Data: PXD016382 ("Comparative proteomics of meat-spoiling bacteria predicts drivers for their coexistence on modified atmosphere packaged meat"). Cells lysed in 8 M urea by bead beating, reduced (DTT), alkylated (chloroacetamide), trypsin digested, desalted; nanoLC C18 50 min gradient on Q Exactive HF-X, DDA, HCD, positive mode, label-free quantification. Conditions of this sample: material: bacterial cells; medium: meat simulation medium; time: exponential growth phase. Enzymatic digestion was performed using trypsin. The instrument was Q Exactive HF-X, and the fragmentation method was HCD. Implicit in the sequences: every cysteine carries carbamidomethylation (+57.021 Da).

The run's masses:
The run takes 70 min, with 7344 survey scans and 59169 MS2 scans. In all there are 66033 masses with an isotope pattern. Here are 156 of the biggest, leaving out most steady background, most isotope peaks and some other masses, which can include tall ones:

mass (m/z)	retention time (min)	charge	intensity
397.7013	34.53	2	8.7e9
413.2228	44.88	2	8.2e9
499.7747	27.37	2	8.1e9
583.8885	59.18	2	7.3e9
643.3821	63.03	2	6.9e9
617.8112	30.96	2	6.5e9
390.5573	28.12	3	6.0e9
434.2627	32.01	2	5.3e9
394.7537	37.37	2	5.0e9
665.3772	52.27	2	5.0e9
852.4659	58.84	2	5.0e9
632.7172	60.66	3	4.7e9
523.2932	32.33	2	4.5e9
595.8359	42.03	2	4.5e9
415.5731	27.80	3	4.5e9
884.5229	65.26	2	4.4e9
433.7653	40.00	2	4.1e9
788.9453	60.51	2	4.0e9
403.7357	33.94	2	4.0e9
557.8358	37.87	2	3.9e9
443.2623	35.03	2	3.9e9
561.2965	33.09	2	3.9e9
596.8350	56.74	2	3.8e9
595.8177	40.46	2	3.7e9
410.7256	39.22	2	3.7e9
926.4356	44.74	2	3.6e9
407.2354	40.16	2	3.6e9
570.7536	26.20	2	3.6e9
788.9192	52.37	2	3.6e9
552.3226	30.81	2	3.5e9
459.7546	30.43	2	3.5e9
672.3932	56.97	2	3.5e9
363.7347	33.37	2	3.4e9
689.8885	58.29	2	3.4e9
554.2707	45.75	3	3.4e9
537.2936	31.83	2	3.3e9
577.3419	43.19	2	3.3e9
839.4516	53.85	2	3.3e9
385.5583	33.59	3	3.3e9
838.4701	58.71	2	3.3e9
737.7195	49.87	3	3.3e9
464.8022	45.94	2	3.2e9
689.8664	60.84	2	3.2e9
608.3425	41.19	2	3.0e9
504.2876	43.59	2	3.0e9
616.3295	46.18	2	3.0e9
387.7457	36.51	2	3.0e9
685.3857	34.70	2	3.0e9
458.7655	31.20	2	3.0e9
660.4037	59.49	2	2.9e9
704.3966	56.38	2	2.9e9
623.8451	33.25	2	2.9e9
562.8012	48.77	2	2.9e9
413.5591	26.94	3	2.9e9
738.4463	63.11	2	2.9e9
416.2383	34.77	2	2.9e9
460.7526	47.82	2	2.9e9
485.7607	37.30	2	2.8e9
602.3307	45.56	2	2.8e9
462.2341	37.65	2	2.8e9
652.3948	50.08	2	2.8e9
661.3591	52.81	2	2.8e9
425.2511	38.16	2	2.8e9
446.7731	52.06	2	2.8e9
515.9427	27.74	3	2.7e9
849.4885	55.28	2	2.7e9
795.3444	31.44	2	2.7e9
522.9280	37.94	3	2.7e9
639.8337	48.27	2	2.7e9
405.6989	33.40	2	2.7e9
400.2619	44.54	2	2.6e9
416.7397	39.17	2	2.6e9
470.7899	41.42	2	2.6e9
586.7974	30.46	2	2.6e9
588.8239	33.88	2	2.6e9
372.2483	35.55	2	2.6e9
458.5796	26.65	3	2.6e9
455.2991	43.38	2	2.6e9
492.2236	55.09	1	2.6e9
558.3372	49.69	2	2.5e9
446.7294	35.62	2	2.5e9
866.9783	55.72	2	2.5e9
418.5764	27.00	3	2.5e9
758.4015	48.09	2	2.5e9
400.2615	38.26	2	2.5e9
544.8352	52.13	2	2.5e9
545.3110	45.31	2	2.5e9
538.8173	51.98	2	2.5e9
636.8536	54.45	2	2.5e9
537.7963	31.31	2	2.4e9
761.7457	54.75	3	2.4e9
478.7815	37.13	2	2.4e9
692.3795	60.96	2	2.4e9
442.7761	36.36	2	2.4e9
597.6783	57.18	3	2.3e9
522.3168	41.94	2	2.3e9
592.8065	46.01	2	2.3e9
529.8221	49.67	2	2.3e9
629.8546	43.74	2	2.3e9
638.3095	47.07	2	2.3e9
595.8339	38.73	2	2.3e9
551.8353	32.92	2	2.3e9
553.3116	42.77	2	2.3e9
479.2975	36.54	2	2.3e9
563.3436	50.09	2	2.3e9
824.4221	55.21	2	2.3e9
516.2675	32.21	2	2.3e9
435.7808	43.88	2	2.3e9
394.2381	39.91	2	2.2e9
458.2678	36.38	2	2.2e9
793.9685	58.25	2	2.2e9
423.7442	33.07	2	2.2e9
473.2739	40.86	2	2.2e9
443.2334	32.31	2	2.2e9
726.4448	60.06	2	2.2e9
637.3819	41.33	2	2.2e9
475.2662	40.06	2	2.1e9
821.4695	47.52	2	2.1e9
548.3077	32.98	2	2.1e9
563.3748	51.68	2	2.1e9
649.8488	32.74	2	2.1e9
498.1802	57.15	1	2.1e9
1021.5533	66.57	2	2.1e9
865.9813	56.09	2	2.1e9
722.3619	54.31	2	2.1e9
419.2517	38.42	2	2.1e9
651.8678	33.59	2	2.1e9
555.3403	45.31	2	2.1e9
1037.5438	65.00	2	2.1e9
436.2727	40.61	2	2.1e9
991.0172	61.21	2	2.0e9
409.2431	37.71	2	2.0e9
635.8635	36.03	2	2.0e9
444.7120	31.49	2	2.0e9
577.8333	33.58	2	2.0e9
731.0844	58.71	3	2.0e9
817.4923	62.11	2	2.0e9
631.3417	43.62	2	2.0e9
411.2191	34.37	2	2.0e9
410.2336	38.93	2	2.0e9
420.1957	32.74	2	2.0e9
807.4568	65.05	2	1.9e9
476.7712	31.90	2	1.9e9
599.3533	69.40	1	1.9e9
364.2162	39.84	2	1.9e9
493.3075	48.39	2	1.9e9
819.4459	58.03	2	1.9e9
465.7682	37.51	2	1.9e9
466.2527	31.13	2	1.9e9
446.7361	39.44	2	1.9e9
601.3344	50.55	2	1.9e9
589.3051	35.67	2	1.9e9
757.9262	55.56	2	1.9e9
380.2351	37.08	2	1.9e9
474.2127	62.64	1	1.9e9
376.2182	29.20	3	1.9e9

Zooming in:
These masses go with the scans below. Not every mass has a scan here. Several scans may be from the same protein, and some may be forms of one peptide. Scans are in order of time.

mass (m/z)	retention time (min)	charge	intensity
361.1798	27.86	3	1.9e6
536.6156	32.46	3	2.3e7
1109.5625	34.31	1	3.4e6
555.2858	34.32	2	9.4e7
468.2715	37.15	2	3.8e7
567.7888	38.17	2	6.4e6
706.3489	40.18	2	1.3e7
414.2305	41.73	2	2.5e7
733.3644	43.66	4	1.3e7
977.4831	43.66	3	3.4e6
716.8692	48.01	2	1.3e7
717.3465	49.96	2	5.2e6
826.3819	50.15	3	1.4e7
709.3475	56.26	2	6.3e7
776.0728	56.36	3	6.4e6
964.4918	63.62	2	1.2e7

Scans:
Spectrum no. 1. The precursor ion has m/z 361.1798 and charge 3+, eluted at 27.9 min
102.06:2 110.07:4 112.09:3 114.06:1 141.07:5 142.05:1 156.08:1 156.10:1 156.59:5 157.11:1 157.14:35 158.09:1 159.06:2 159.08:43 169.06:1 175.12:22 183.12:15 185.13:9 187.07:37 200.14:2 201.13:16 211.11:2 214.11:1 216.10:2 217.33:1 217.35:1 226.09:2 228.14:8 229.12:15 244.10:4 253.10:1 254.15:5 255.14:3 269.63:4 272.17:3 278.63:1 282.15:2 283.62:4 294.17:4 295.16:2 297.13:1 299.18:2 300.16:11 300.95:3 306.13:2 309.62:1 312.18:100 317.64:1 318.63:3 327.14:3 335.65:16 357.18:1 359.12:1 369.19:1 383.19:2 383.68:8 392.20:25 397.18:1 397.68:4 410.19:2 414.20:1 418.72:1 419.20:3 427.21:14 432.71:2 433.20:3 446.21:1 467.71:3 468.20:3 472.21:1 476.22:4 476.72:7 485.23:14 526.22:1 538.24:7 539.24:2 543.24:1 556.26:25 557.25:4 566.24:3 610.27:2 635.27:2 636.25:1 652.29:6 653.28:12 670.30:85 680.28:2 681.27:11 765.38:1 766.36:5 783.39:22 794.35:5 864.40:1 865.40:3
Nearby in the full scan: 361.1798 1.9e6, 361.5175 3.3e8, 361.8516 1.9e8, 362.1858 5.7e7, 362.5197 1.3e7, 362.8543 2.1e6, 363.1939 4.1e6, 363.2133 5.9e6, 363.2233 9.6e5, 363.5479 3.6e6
Fragment ions: none
Peptide call: unassigned

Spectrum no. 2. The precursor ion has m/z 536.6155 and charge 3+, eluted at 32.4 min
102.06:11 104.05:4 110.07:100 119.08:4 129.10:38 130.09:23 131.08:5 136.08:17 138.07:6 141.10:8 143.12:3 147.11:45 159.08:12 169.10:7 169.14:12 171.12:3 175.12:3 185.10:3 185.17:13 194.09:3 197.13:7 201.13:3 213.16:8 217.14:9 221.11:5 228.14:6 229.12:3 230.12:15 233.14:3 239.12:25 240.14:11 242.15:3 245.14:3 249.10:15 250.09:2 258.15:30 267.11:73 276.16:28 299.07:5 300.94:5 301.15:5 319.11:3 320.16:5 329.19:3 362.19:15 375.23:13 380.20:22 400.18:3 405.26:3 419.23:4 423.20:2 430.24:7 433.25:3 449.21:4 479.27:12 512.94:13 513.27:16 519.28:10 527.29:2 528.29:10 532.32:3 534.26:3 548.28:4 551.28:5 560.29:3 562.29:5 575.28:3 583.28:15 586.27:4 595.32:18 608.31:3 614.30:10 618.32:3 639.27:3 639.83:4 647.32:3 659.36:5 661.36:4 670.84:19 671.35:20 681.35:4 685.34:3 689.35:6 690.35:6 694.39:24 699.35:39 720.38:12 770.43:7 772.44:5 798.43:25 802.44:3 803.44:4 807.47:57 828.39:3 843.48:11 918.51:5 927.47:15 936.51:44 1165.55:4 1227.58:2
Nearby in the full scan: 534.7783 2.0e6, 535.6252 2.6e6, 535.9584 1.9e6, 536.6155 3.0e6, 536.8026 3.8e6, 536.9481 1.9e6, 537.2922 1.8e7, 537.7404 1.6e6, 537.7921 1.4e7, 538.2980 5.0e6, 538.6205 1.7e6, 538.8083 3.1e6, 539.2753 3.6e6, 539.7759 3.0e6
Fragment ions: 147.11 y1 +K; 423.20 y3 +EM(ox); 639.27 y5 +TD; 1165.55 y10; 583.28 y10^2+; 639.83 y11^2+ +I; 159.08 b2 +TG; 230.12 b3 +A; 329.19 b4 +V; 129.10 y1-H2O; 130.09 y1-NH3; 551.28 y10-CH4SO^2+; 131.08 a2; 102.06 imm. E; 104.05 imm. M
Peptide call: TGAVIPSDKVTDEM(ox)K selected as M+1, 0.50

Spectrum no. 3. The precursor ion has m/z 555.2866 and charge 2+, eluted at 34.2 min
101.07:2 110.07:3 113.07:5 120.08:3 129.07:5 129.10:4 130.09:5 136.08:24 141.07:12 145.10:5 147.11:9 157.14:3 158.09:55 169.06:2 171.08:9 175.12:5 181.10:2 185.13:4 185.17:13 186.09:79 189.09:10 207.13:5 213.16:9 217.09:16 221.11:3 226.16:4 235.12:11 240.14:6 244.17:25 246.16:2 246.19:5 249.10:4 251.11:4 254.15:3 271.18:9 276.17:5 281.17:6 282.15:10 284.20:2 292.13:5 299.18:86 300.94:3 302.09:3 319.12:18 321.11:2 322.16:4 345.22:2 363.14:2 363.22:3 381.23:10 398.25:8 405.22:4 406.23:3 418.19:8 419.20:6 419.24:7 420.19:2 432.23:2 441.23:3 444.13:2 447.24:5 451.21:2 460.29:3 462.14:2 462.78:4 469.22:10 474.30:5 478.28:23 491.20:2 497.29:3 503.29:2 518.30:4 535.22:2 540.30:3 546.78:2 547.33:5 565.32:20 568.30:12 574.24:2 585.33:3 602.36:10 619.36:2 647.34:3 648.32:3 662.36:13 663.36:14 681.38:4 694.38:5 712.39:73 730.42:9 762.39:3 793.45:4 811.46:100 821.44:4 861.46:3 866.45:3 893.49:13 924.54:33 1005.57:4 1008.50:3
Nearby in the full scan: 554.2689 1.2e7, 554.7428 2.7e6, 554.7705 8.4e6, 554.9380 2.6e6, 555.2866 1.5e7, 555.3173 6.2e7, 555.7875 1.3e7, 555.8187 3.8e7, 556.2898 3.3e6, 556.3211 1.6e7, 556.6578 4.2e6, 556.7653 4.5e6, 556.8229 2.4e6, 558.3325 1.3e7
Fragment ions: 147.11 y1 +K; 246.19 y2 +V; 474.30 y4 +DI; 602.36 y5 +Q; 730.42 y6 +Q; 893.49 y7 +Y; 447.24 y7^2+; 217.09 b2 +TD; 129.10 y1-H2O; 130.09 y1-NH3; 585.33 y5-NH3; 189.09 a2; 101.07 imm. Q; 136.08 imm. Y
Peptide call: TDYQQDIVK, 0.85

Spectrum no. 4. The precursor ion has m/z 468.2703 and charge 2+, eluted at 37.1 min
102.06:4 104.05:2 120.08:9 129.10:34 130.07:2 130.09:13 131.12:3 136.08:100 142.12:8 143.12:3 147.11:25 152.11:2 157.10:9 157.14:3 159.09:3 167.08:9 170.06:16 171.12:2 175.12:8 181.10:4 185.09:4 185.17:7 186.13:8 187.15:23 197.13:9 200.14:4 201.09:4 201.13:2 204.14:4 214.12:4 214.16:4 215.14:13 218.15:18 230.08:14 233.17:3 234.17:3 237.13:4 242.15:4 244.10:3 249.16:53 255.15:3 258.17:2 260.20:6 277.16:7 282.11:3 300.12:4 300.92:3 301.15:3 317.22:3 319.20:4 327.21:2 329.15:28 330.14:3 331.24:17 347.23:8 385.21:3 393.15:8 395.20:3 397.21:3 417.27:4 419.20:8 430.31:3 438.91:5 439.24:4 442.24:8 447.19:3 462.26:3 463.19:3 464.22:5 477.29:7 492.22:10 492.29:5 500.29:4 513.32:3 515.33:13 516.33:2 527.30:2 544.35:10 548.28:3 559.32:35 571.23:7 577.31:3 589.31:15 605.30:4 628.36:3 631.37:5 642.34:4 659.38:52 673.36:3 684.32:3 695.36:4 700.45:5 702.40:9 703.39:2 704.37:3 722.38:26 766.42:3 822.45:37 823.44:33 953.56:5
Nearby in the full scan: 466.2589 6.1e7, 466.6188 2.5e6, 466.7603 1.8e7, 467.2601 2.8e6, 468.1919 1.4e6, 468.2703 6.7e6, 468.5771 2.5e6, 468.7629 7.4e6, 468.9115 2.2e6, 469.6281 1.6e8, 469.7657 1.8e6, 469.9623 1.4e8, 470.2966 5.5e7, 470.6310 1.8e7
Fragment ions: 147.11 y1 +K; 218.15 y2 +A; 331.24 y3 +I; 430.31 y4 +V; 544.35 y5 +N; 659.38 y6 +D; 822.45 y7 +Y; 277.16 b2 +LY; 605.30 b5 +DNV; 129.10 y1-H2O; 130.09 y1-NH3; 200.14 y2-H2O; 201.13 y2-NH3; 249.16 a2; 577.31 a5; 327.21 internal NVI; 329.15 internal DNV; 393.15 internal YDN; 492.22 internal YDNV; 136.08 imm. Y
Peptide call: LYDNVIAK, 0.99

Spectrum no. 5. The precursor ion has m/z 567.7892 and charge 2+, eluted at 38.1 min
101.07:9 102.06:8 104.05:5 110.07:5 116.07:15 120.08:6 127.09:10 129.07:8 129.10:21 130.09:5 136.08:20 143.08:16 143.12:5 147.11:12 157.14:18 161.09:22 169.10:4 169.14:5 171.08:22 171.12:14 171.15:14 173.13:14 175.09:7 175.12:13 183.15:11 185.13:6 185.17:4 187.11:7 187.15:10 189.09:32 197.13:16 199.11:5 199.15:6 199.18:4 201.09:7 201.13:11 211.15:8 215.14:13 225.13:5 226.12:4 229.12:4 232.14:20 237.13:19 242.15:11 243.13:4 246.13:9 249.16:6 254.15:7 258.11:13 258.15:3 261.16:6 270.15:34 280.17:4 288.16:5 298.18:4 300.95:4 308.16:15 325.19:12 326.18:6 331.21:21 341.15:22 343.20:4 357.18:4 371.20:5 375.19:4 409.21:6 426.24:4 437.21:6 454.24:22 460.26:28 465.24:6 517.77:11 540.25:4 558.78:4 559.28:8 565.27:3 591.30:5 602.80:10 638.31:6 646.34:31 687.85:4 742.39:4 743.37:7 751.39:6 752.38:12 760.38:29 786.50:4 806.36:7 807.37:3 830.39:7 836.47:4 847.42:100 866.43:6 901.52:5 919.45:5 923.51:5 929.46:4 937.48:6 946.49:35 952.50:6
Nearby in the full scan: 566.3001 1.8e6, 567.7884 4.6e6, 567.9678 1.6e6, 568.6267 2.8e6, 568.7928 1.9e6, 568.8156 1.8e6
Fragment ions: 175.12 y1 +R; 232.14 y2 +G; 331.21 y3 +V; 460.26 y4 +E; 646.34 y5 +W; 760.38 y6 +N; 847.42 y7 +S; 946.49 y8 +V; 189.09 b2 +ST; 288.16 b3 +V; 375.19 b4 +S; 830.39 y7-NH3; 929.46 y8-NH3; 465.24 y8-NH3^2+; 171.08 b2-H2O; 270.15 b3-H2O; 357.18 b4-H2O; 161.09 a2; 558.78 precursor-H2O^2+; 559.28 precursor-NH3^2+; 102.06 imm. E
Peptide call: STVSNWEVGR, 0.99

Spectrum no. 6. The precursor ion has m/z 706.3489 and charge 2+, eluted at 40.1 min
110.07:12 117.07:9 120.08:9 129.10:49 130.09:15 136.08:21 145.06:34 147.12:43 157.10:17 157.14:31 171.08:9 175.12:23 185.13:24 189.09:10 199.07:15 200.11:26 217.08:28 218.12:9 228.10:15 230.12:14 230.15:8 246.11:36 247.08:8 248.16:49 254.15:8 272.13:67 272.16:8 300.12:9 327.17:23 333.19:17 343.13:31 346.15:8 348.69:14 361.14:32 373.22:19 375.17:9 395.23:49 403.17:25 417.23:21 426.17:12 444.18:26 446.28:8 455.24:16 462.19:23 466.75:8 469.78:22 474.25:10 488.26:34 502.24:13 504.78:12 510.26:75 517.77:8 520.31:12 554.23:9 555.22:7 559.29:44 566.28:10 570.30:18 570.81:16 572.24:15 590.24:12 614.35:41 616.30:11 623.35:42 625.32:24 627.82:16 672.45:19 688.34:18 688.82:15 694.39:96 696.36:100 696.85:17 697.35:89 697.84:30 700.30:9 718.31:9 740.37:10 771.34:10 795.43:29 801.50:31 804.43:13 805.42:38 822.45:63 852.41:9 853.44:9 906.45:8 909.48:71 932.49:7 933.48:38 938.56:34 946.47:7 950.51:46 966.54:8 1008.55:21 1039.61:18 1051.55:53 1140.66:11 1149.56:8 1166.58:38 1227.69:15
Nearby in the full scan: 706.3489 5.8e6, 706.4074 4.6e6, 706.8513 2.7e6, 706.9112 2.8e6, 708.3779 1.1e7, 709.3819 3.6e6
Fragment ions: 147.12 y1 +K; 248.16 y2 +T; 395.23 y3 +F; 510.26 y4 +D; 623.35 y5 +L; 694.39 y6 +A; 822.45 y7 +Q; 950.51 y8 +Q; 1051.55 y9 +T; 1166.58 y10 +D; 145.06 b2 +SG; 246.11 b3 +T; 361.14 b4 +D; 462.19 b5 +T; 590.24 b6 +Q; 718.31 b7 +Q; 129.10 y1-H2O; 130.09 y1-NH3; 230.15 y2-H2O; 804.43 y7-H2O; 805.42 y7-NH3; 932.49 y8-H2O; 933.48 y8-NH3; 466.75 y8-H2O^2+; 517.77 y9-NH3^2+; 1149.56 y10-NH3; 625.32 y11-H2O^2+; 228.10 b3-H2O; 343.13 b4-H2O; 444.18 b5-H2O; 572.24 b6-H2O; 700.30 b7-H2O; 771.34 b8-H2O; 117.07 a2; 218.12 a3; 697.84 precursor-NH3^2+; 157.14 internal AL-CO; 185.13 internal AL; 189.09 internal TD-CO; 199.07 internal TD-H2O; 200.11 internal QA; 217.08 internal TD; 230.12 internal TQ; 120.08 imm. F
Peptide call: SGTDTQQALDFTK, 0.99

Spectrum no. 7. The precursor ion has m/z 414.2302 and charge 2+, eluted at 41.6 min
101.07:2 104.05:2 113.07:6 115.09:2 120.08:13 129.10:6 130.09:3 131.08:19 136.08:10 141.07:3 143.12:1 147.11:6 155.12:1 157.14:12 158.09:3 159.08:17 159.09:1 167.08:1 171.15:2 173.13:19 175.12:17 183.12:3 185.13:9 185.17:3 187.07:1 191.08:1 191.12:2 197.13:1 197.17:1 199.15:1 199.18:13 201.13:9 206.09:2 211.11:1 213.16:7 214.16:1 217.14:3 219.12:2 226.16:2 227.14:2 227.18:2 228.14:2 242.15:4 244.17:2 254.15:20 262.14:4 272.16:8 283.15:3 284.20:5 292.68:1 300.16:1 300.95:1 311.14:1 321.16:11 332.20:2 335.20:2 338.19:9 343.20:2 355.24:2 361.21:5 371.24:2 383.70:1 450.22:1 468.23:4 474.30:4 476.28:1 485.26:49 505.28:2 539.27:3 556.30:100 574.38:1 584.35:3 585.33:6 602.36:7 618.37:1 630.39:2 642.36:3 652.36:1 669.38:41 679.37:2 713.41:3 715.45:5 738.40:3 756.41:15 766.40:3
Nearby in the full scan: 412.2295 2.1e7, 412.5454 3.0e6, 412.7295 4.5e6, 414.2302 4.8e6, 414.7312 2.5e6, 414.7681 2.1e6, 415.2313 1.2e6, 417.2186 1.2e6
Fragment ions: 175.12 y1 +R; 338.19 y2 +Y; 485.26 y3 +F; 556.30 y4 +A; 669.38 y5 +L; 335.20 y5^2+; 756.41 y6 +S; 159.08 b2 +AS; 272.16 b3 +L; 343.20 b4 +A; 158.09 y1-NH3; 321.16 y2-NH3; 468.23 y3-NH3; 539.27 y4-NH3; 652.36 y5-NH3; 738.40 y6-H2O; 141.07 b2-H2O; 254.15 b3-H2O; 131.08 a2; 244.17 a3; 157.14 internal LA-CO; 173.13 internal SL-CO; 183.12 internal SL-H2O; 185.13 internal LA; 191.12 internal AF-CO; 201.13 internal SL; 219.12 internal AF; 283.15 internal FY-CO; 311.14 internal FY; 332.20 internal LAF; 120.08 imm. F; 136.08 imm. Y
Peptide call: ASLAFYR, 0.99
Probably co-isolated: LLQIVDK/2 at m/z 414.77, with 147.11 y1; 227.18 b2; 262.14 y2; 355.24 b3; 361.21 y3; 474.30 y4; 602.36 y5; 715.45 y6

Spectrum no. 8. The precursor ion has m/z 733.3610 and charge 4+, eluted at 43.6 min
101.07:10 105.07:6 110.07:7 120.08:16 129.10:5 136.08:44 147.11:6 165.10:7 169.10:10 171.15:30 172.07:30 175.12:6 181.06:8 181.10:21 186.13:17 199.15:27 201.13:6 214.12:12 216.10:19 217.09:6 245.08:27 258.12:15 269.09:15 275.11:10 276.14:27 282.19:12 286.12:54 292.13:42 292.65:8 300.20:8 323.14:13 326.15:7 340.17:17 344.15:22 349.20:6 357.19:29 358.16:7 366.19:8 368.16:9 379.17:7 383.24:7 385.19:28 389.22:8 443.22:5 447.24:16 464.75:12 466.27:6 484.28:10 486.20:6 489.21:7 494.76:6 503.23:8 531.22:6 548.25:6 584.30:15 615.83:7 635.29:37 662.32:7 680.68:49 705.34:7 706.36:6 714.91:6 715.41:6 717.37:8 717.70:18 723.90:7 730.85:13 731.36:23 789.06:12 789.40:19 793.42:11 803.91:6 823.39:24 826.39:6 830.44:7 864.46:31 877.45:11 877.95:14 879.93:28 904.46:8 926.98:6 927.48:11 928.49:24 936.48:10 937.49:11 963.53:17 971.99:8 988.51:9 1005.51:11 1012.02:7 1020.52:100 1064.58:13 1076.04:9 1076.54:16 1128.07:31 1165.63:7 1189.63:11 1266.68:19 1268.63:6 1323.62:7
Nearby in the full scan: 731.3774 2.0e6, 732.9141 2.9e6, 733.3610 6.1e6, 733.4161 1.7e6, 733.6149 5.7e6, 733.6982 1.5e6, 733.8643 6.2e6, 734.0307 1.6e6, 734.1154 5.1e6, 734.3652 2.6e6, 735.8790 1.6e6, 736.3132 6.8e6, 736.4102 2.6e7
Fragment ions: 175.12 y1 +R; 447.24 y4 +GNT; 584.30 y5 +H; 292.65 y5^2+; 731.36 y6 +F; 366.19 y6^2+; 830.44 y7 +V; 988.51 y9 +SA; 494.76 y9^2+; 1323.62 y12 +GYD; 662.32 y12^2+; 730.85 y13^2+ +H; 823.39 y15^2+ +GQ; 879.93 y16^2+ +L; 936.48 y17^2+ +I; 971.99 y18^2+ +A; 1020.52 y19^2+ +P; 680.68 y19^3+; 1128.07 y21^2+ +SQ; 172.07 b2 +GN; 286.12 b3 +N; 385.19 b4 +V; 548.25 b5 +Y; 1012.02 y19-NH3^2+; 1076.04 y20-NH3^2+; 269.09 b3-NH3; 368.16 b4-NH3; 531.22 b5-NH3; 1268.63 b12-NH3; 258.12 a3; 357.19 a4; 169.10 internal PA; 186.13 internal NV-CO; 214.12 internal NV; 216.10 internal QS; 282.19 internal PAI; 292.13 internal YQ; 379.17 internal YQS; 101.07 imm. Q; 110.07 imm. H; 120.08 imm. F; 136.08 imm. Y; 1076.54 y20-NH3^2+ iso1
Peptide call: GNNVYQSQPAILGQHGYDSAVFHGNTR, 0.90

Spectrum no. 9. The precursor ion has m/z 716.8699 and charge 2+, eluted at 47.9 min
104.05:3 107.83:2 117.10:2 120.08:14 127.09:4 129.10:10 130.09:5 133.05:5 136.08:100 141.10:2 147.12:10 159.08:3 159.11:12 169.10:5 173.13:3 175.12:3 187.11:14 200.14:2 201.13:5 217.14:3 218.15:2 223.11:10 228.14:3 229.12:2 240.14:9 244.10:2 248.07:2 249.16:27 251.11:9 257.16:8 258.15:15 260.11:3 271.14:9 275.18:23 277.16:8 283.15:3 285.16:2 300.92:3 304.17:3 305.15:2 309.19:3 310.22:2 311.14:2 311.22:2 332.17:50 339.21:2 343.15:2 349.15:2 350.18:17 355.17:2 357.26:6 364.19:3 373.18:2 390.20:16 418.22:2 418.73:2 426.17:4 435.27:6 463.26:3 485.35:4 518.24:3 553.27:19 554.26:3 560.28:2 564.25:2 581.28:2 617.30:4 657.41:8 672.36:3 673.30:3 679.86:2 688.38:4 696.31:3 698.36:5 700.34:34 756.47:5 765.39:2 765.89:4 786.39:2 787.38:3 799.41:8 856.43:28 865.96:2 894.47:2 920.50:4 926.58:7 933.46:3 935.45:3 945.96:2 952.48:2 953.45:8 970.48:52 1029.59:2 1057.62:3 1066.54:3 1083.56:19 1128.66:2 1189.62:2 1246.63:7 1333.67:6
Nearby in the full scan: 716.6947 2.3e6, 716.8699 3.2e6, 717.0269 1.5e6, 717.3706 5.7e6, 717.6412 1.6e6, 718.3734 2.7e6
Fragment ions: 147.12 y1 +K; 275.18 y2 +Q; 390.20 y3 +D; 553.27 y4 +Y; 700.34 y5 +F; 799.41 y6 +V; 856.43 y7 +G; 970.48 y8 +N; 1083.56 y9 +I; 1246.63 y10 +Y; 1333.67 y11 +S; 187.11 b2 +VS; 350.18 b3 +Y; 463.26 b4 +I; 129.10 y1-H2O; 130.09 y1-NH3; 257.16 y2-H2O; 258.15 y2-NH3; 373.18 y3-NH3; 953.45 y8-NH3; 1066.54 y9-NH3; 169.10 b2-H2O; 332.17 b3-H2O; 560.28 b5-NH3; 617.30 b6-NH3; 159.11 a2; 435.27 a4; 200.14 internal IN-CO; 223.11 internal SY-CO; 228.14 internal IN; 244.10 internal DQ; 249.16 internal YI-CO; 251.11 internal SY; 271.14 internal NGV; 277.16 internal YI; 283.15 internal FY-CO; 285.16 internal ING; 304.17 internal GVF; 311.14 internal FY; 364.19 internal SYI; 418.22 internal NGVF; 426.17 internal FYD; 120.08 imm. F; 136.08 imm. Y
Peptide call: VSYINGVFYDQK, 0.99

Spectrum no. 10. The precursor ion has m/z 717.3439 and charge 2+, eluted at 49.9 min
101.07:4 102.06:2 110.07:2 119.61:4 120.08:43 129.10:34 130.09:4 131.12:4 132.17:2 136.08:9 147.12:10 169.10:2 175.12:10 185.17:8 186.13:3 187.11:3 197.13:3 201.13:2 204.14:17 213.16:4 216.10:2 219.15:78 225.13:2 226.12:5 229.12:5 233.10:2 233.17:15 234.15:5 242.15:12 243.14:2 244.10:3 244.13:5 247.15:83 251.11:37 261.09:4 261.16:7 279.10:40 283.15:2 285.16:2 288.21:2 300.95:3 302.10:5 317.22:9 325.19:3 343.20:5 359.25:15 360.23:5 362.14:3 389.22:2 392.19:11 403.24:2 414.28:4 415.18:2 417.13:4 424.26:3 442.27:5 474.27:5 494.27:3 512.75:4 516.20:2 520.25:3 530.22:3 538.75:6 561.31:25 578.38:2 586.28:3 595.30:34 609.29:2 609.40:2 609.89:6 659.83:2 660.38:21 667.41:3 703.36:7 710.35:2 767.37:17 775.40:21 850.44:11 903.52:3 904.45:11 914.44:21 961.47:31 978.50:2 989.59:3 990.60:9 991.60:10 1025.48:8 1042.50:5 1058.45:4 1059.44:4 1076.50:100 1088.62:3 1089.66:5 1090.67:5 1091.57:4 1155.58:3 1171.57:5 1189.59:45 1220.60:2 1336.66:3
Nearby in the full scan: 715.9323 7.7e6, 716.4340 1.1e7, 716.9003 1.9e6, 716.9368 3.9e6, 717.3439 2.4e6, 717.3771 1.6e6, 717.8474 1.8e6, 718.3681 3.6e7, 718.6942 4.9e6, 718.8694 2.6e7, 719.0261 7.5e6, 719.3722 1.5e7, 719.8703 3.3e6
Fragment ions: 147.12 y1 +K; 234.15 y2 +S; 494.27 y4 +M(ox)L; 609.29 y5 +D; 710.35 y6 +T; 767.37 y7 +G; 914.44 y8 +F; 1042.50 y9 +Q; 1155.58 y10 +L; 659.83 y11^2+ +Y; 279.10 b2 +DY; 392.19 b3 +L; 520.25 b4 +Q; 129.10 y1-H2O; 130.09 y1-NH3; 850.44 y8-CH4SO; 978.50 y9-CH4SO; 1025.48 y9-NH3; 512.75 y9-H2O^2+; 261.09 b2-H2O; 251.11 a2; 389.22 internal LQF; 101.07 imm. Q; 120.08 imm. F; 136.08 imm. Y
Peptide call: DYLQFGTDM(ox)LSK, 0.99

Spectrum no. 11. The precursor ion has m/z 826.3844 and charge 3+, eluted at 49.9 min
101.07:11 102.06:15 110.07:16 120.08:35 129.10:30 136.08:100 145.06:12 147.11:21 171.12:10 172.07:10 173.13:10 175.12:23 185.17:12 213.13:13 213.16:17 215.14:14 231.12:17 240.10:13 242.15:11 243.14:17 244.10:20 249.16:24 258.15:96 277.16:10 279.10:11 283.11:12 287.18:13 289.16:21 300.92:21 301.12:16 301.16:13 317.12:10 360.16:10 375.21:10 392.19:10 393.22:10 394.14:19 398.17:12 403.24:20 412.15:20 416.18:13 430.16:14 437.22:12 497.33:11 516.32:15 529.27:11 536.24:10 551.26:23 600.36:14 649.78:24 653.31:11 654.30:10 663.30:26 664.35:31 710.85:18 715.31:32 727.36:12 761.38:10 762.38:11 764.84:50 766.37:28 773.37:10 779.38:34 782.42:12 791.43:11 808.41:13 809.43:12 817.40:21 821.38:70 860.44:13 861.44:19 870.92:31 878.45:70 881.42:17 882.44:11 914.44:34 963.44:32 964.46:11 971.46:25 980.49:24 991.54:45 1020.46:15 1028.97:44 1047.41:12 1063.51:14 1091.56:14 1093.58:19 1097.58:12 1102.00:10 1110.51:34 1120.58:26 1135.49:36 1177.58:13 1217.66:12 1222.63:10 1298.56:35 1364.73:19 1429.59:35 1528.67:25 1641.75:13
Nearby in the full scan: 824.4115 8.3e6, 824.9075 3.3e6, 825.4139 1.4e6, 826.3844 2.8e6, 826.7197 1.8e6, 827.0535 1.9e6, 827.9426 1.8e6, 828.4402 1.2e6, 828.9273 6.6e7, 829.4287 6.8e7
Fragment ions: 175.12 y1 +R; 289.16 y2 +N; 963.44 y8; 1135.49 y10 +GD; 1298.56 y11 +Y; 649.78 y11^2+; 1429.59 y12 +M; 715.31 y12^2+; 1528.67 y13 +V; 764.84 y13^2+; 1641.75 y14 +I; 821.38 y14^2+; 870.92 y15^2+ +V; 914.44 y16^2+ +S; 971.46 y17^2+ +N; 1028.97 y18^2+ +D; 1110.51 y19^2+ +Y; 145.06 b2 +SG; 258.15 b3 +L; 536.24 b5 +YD; 1020.46 y18-NH3^2+; 1102.00 y19-NH3^2+; 171.12 internal GL; 185.17 internal VI-CO; 213.16 internal VI; 231.12 internal VM; 244.10 internal EN; 249.16 internal LY-CO; 277.16 internal LY; 279.10 internal YD; 301.16 internal NSV; 317.12 internal DNS; 392.19 internal LYD; 416.18 internal DNSV; 102.06 imm. E; 110.07 imm. H; 136.08 imm. Y
Peptide call: SGLYDNSVIVMYGDHYGTSENR, 0.99

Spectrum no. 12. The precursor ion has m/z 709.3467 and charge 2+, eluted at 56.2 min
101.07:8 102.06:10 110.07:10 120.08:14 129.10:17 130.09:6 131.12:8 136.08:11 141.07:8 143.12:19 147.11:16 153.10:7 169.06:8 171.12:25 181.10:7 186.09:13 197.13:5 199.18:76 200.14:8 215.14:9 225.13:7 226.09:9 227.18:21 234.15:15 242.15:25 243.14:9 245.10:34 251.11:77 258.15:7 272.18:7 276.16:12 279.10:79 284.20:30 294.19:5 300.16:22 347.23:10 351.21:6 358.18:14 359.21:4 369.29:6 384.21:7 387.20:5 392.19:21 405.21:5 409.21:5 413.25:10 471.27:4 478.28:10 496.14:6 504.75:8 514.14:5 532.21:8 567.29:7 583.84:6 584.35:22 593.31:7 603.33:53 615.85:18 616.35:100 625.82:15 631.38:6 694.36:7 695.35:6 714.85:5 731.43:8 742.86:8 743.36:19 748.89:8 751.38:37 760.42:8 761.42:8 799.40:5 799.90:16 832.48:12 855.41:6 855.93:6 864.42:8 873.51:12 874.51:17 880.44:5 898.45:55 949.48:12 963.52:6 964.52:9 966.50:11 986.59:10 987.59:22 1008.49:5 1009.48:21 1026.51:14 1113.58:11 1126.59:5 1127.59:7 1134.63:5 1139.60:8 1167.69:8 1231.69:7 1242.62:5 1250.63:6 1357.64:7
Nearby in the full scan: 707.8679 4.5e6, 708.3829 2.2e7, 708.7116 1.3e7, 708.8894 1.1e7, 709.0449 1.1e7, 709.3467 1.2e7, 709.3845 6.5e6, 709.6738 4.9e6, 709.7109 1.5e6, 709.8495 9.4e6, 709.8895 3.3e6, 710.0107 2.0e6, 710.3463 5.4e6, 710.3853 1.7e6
Relative to scan 10, this peptide measures about 15.99 Da lighter. Recurring here: scan 10's b2, b3, y1 and y2. Shifted by that mass: scan 10's y4 to 478.28, y5 to 593.31, y6 to 694.36, y7 to 751.38, y8 to 898.45.
Fragment ions: 147.11 y1 +K; 234.15 y2 +S; 347.23 y3 +L; 478.28 y4 +M; 593.31 y5 +D; 694.36 y6 +T; 751.38 y7 +G; 898.45 y8 +F; 1026.51 y9 +Q; 1139.60 y10 +L; 279.10 b2 +DY; 392.19 b3 +L; 129.10 y1-H2O; 130.09 y1-NH3; 880.44 y8-H2O; 1008.49 y9-H2O; 1009.48 y9-NH3; 504.75 y9-H2O^2+; 251.11 a2; 101.07 imm. Q; 120.08 imm. F; 136.08 imm. Y
Peptide call: DYLQFGTDMLSK, 0.99
Probably co-isolated: IIGLELGADDYMTKPFSPR/3 at m/z 708.38, with 227.18 b2; 272.18 y2; 284.20 b3; 603.33 y5; 731.43 y6; 832.48 y7; 963.52 y8; 1126.59 y9

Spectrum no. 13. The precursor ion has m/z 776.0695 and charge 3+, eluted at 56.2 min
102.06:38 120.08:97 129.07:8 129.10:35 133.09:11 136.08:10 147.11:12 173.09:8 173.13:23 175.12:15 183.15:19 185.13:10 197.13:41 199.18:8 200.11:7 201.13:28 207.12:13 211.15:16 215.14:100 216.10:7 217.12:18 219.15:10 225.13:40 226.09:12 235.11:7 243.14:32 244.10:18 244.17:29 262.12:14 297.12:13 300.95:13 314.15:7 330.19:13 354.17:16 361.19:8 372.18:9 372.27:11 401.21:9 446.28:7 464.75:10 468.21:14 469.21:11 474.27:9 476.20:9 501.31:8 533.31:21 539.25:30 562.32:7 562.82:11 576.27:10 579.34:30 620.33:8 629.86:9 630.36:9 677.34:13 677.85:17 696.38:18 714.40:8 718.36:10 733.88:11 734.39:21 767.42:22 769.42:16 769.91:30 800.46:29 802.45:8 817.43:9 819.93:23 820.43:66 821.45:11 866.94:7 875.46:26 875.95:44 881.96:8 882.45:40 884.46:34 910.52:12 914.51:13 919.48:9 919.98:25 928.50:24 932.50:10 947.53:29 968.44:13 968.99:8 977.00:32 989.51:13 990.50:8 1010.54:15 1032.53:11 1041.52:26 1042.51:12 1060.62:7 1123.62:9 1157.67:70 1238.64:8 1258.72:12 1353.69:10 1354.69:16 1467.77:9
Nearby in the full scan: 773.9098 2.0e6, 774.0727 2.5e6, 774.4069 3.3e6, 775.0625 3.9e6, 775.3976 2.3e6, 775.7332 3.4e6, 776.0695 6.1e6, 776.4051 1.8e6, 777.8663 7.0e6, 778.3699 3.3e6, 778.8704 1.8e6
Fragment ions: 147.11 y1 +K; 244.17 y2 +P; 372.27 y3 +K; 501.31 y4 +E; 800.46 y7 +GEL; 947.53 y8 +F; 474.27 y8^2+; 1060.62 y9 +L; 1157.67 y10 +P; 579.34 y10^2+; 1258.72 y11 +T; 629.86 y11^2+; 817.43 y14^2+ +EM(ox)V; 881.96 y15^2+ +E; 932.50 y16^2+ +T; 989.51 y17^2+ +N; 201.13 b2 +LS; 1041.52 b18^2+; 129.10 y1-H2O; 330.19 b3-H2O; 1032.53 b18-H2O^2+; 173.13 a2; 354.17 internal ELE-H2O; 372.18 internal ELE; 102.06 imm. E; 120.08 imm. F; 630.36 y11^2+ iso1
Peptide call: LSFNTEEM(ox)VTPLFGELEKPK selected as M+1, 0.90; else LSFN(deam)TEEM(ox)VTPLFGELEKPK, 0.05
The 1 Da shift has two readings: isotope or deamidation.

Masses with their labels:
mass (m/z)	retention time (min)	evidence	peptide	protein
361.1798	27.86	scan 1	unlabelled	-
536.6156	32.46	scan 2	TGAVIPSDKVTDEM(ox)K selected as M+1 (uncertain)	ltaSB, if the peptide is right
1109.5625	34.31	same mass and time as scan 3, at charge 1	TDYQQDIVK	adeC
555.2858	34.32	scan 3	TDYQQDIVK	adeC
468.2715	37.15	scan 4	LYDNVIAK	Glyoxalase (A0A1D2KG62)
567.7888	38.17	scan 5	STVSNWEVGR	XRE family transcriptional regulator (A0A1D2M0A2)
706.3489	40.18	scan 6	SGTDTQQALDFTK	ltaSB
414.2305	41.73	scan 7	ASLAFYR	Glyoxalase (A0A1D2KG62)
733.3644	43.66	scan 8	GNNVYQSQPAILGQHGYDSAVFHGNTR	ltaSB
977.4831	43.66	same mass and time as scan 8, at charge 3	GNNVYQSQPAILGQHGYDSAVFHGNTR	ltaSB
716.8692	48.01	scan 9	VSYINGVFYDQK	ltaSB
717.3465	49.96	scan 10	DYLQFGTDM(ox)LSK	ltaSB
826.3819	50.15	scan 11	SGLYDNSVIVMYGDHYGTSENR	ltaSB
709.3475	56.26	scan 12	DYLQFGTDMLSK	ltaSB
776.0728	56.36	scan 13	LSFNTEEM(ox)VTPLFGELEKPK selected as M+1	Glyoxalase (A0A1D2KG62)
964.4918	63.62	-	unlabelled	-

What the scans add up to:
- Scans 4, 7 and 13: 3 peptides of Glyoxalase (BTBSAS_50137, A0A1D2KG62). These scans cover residues 15-21, 46-65 and 84-91 of its 126 residues.
- Scans 6, 8, 9, 10, 11 and 12: 5 peptides of Lipoteichoic acid synthase (ltaSB, A0A1D2LX46). These scans cover residues 222-234, 327-353, 464-485, 546-557 and 575-586 of its 657 residues. Scan 2 may belong here too.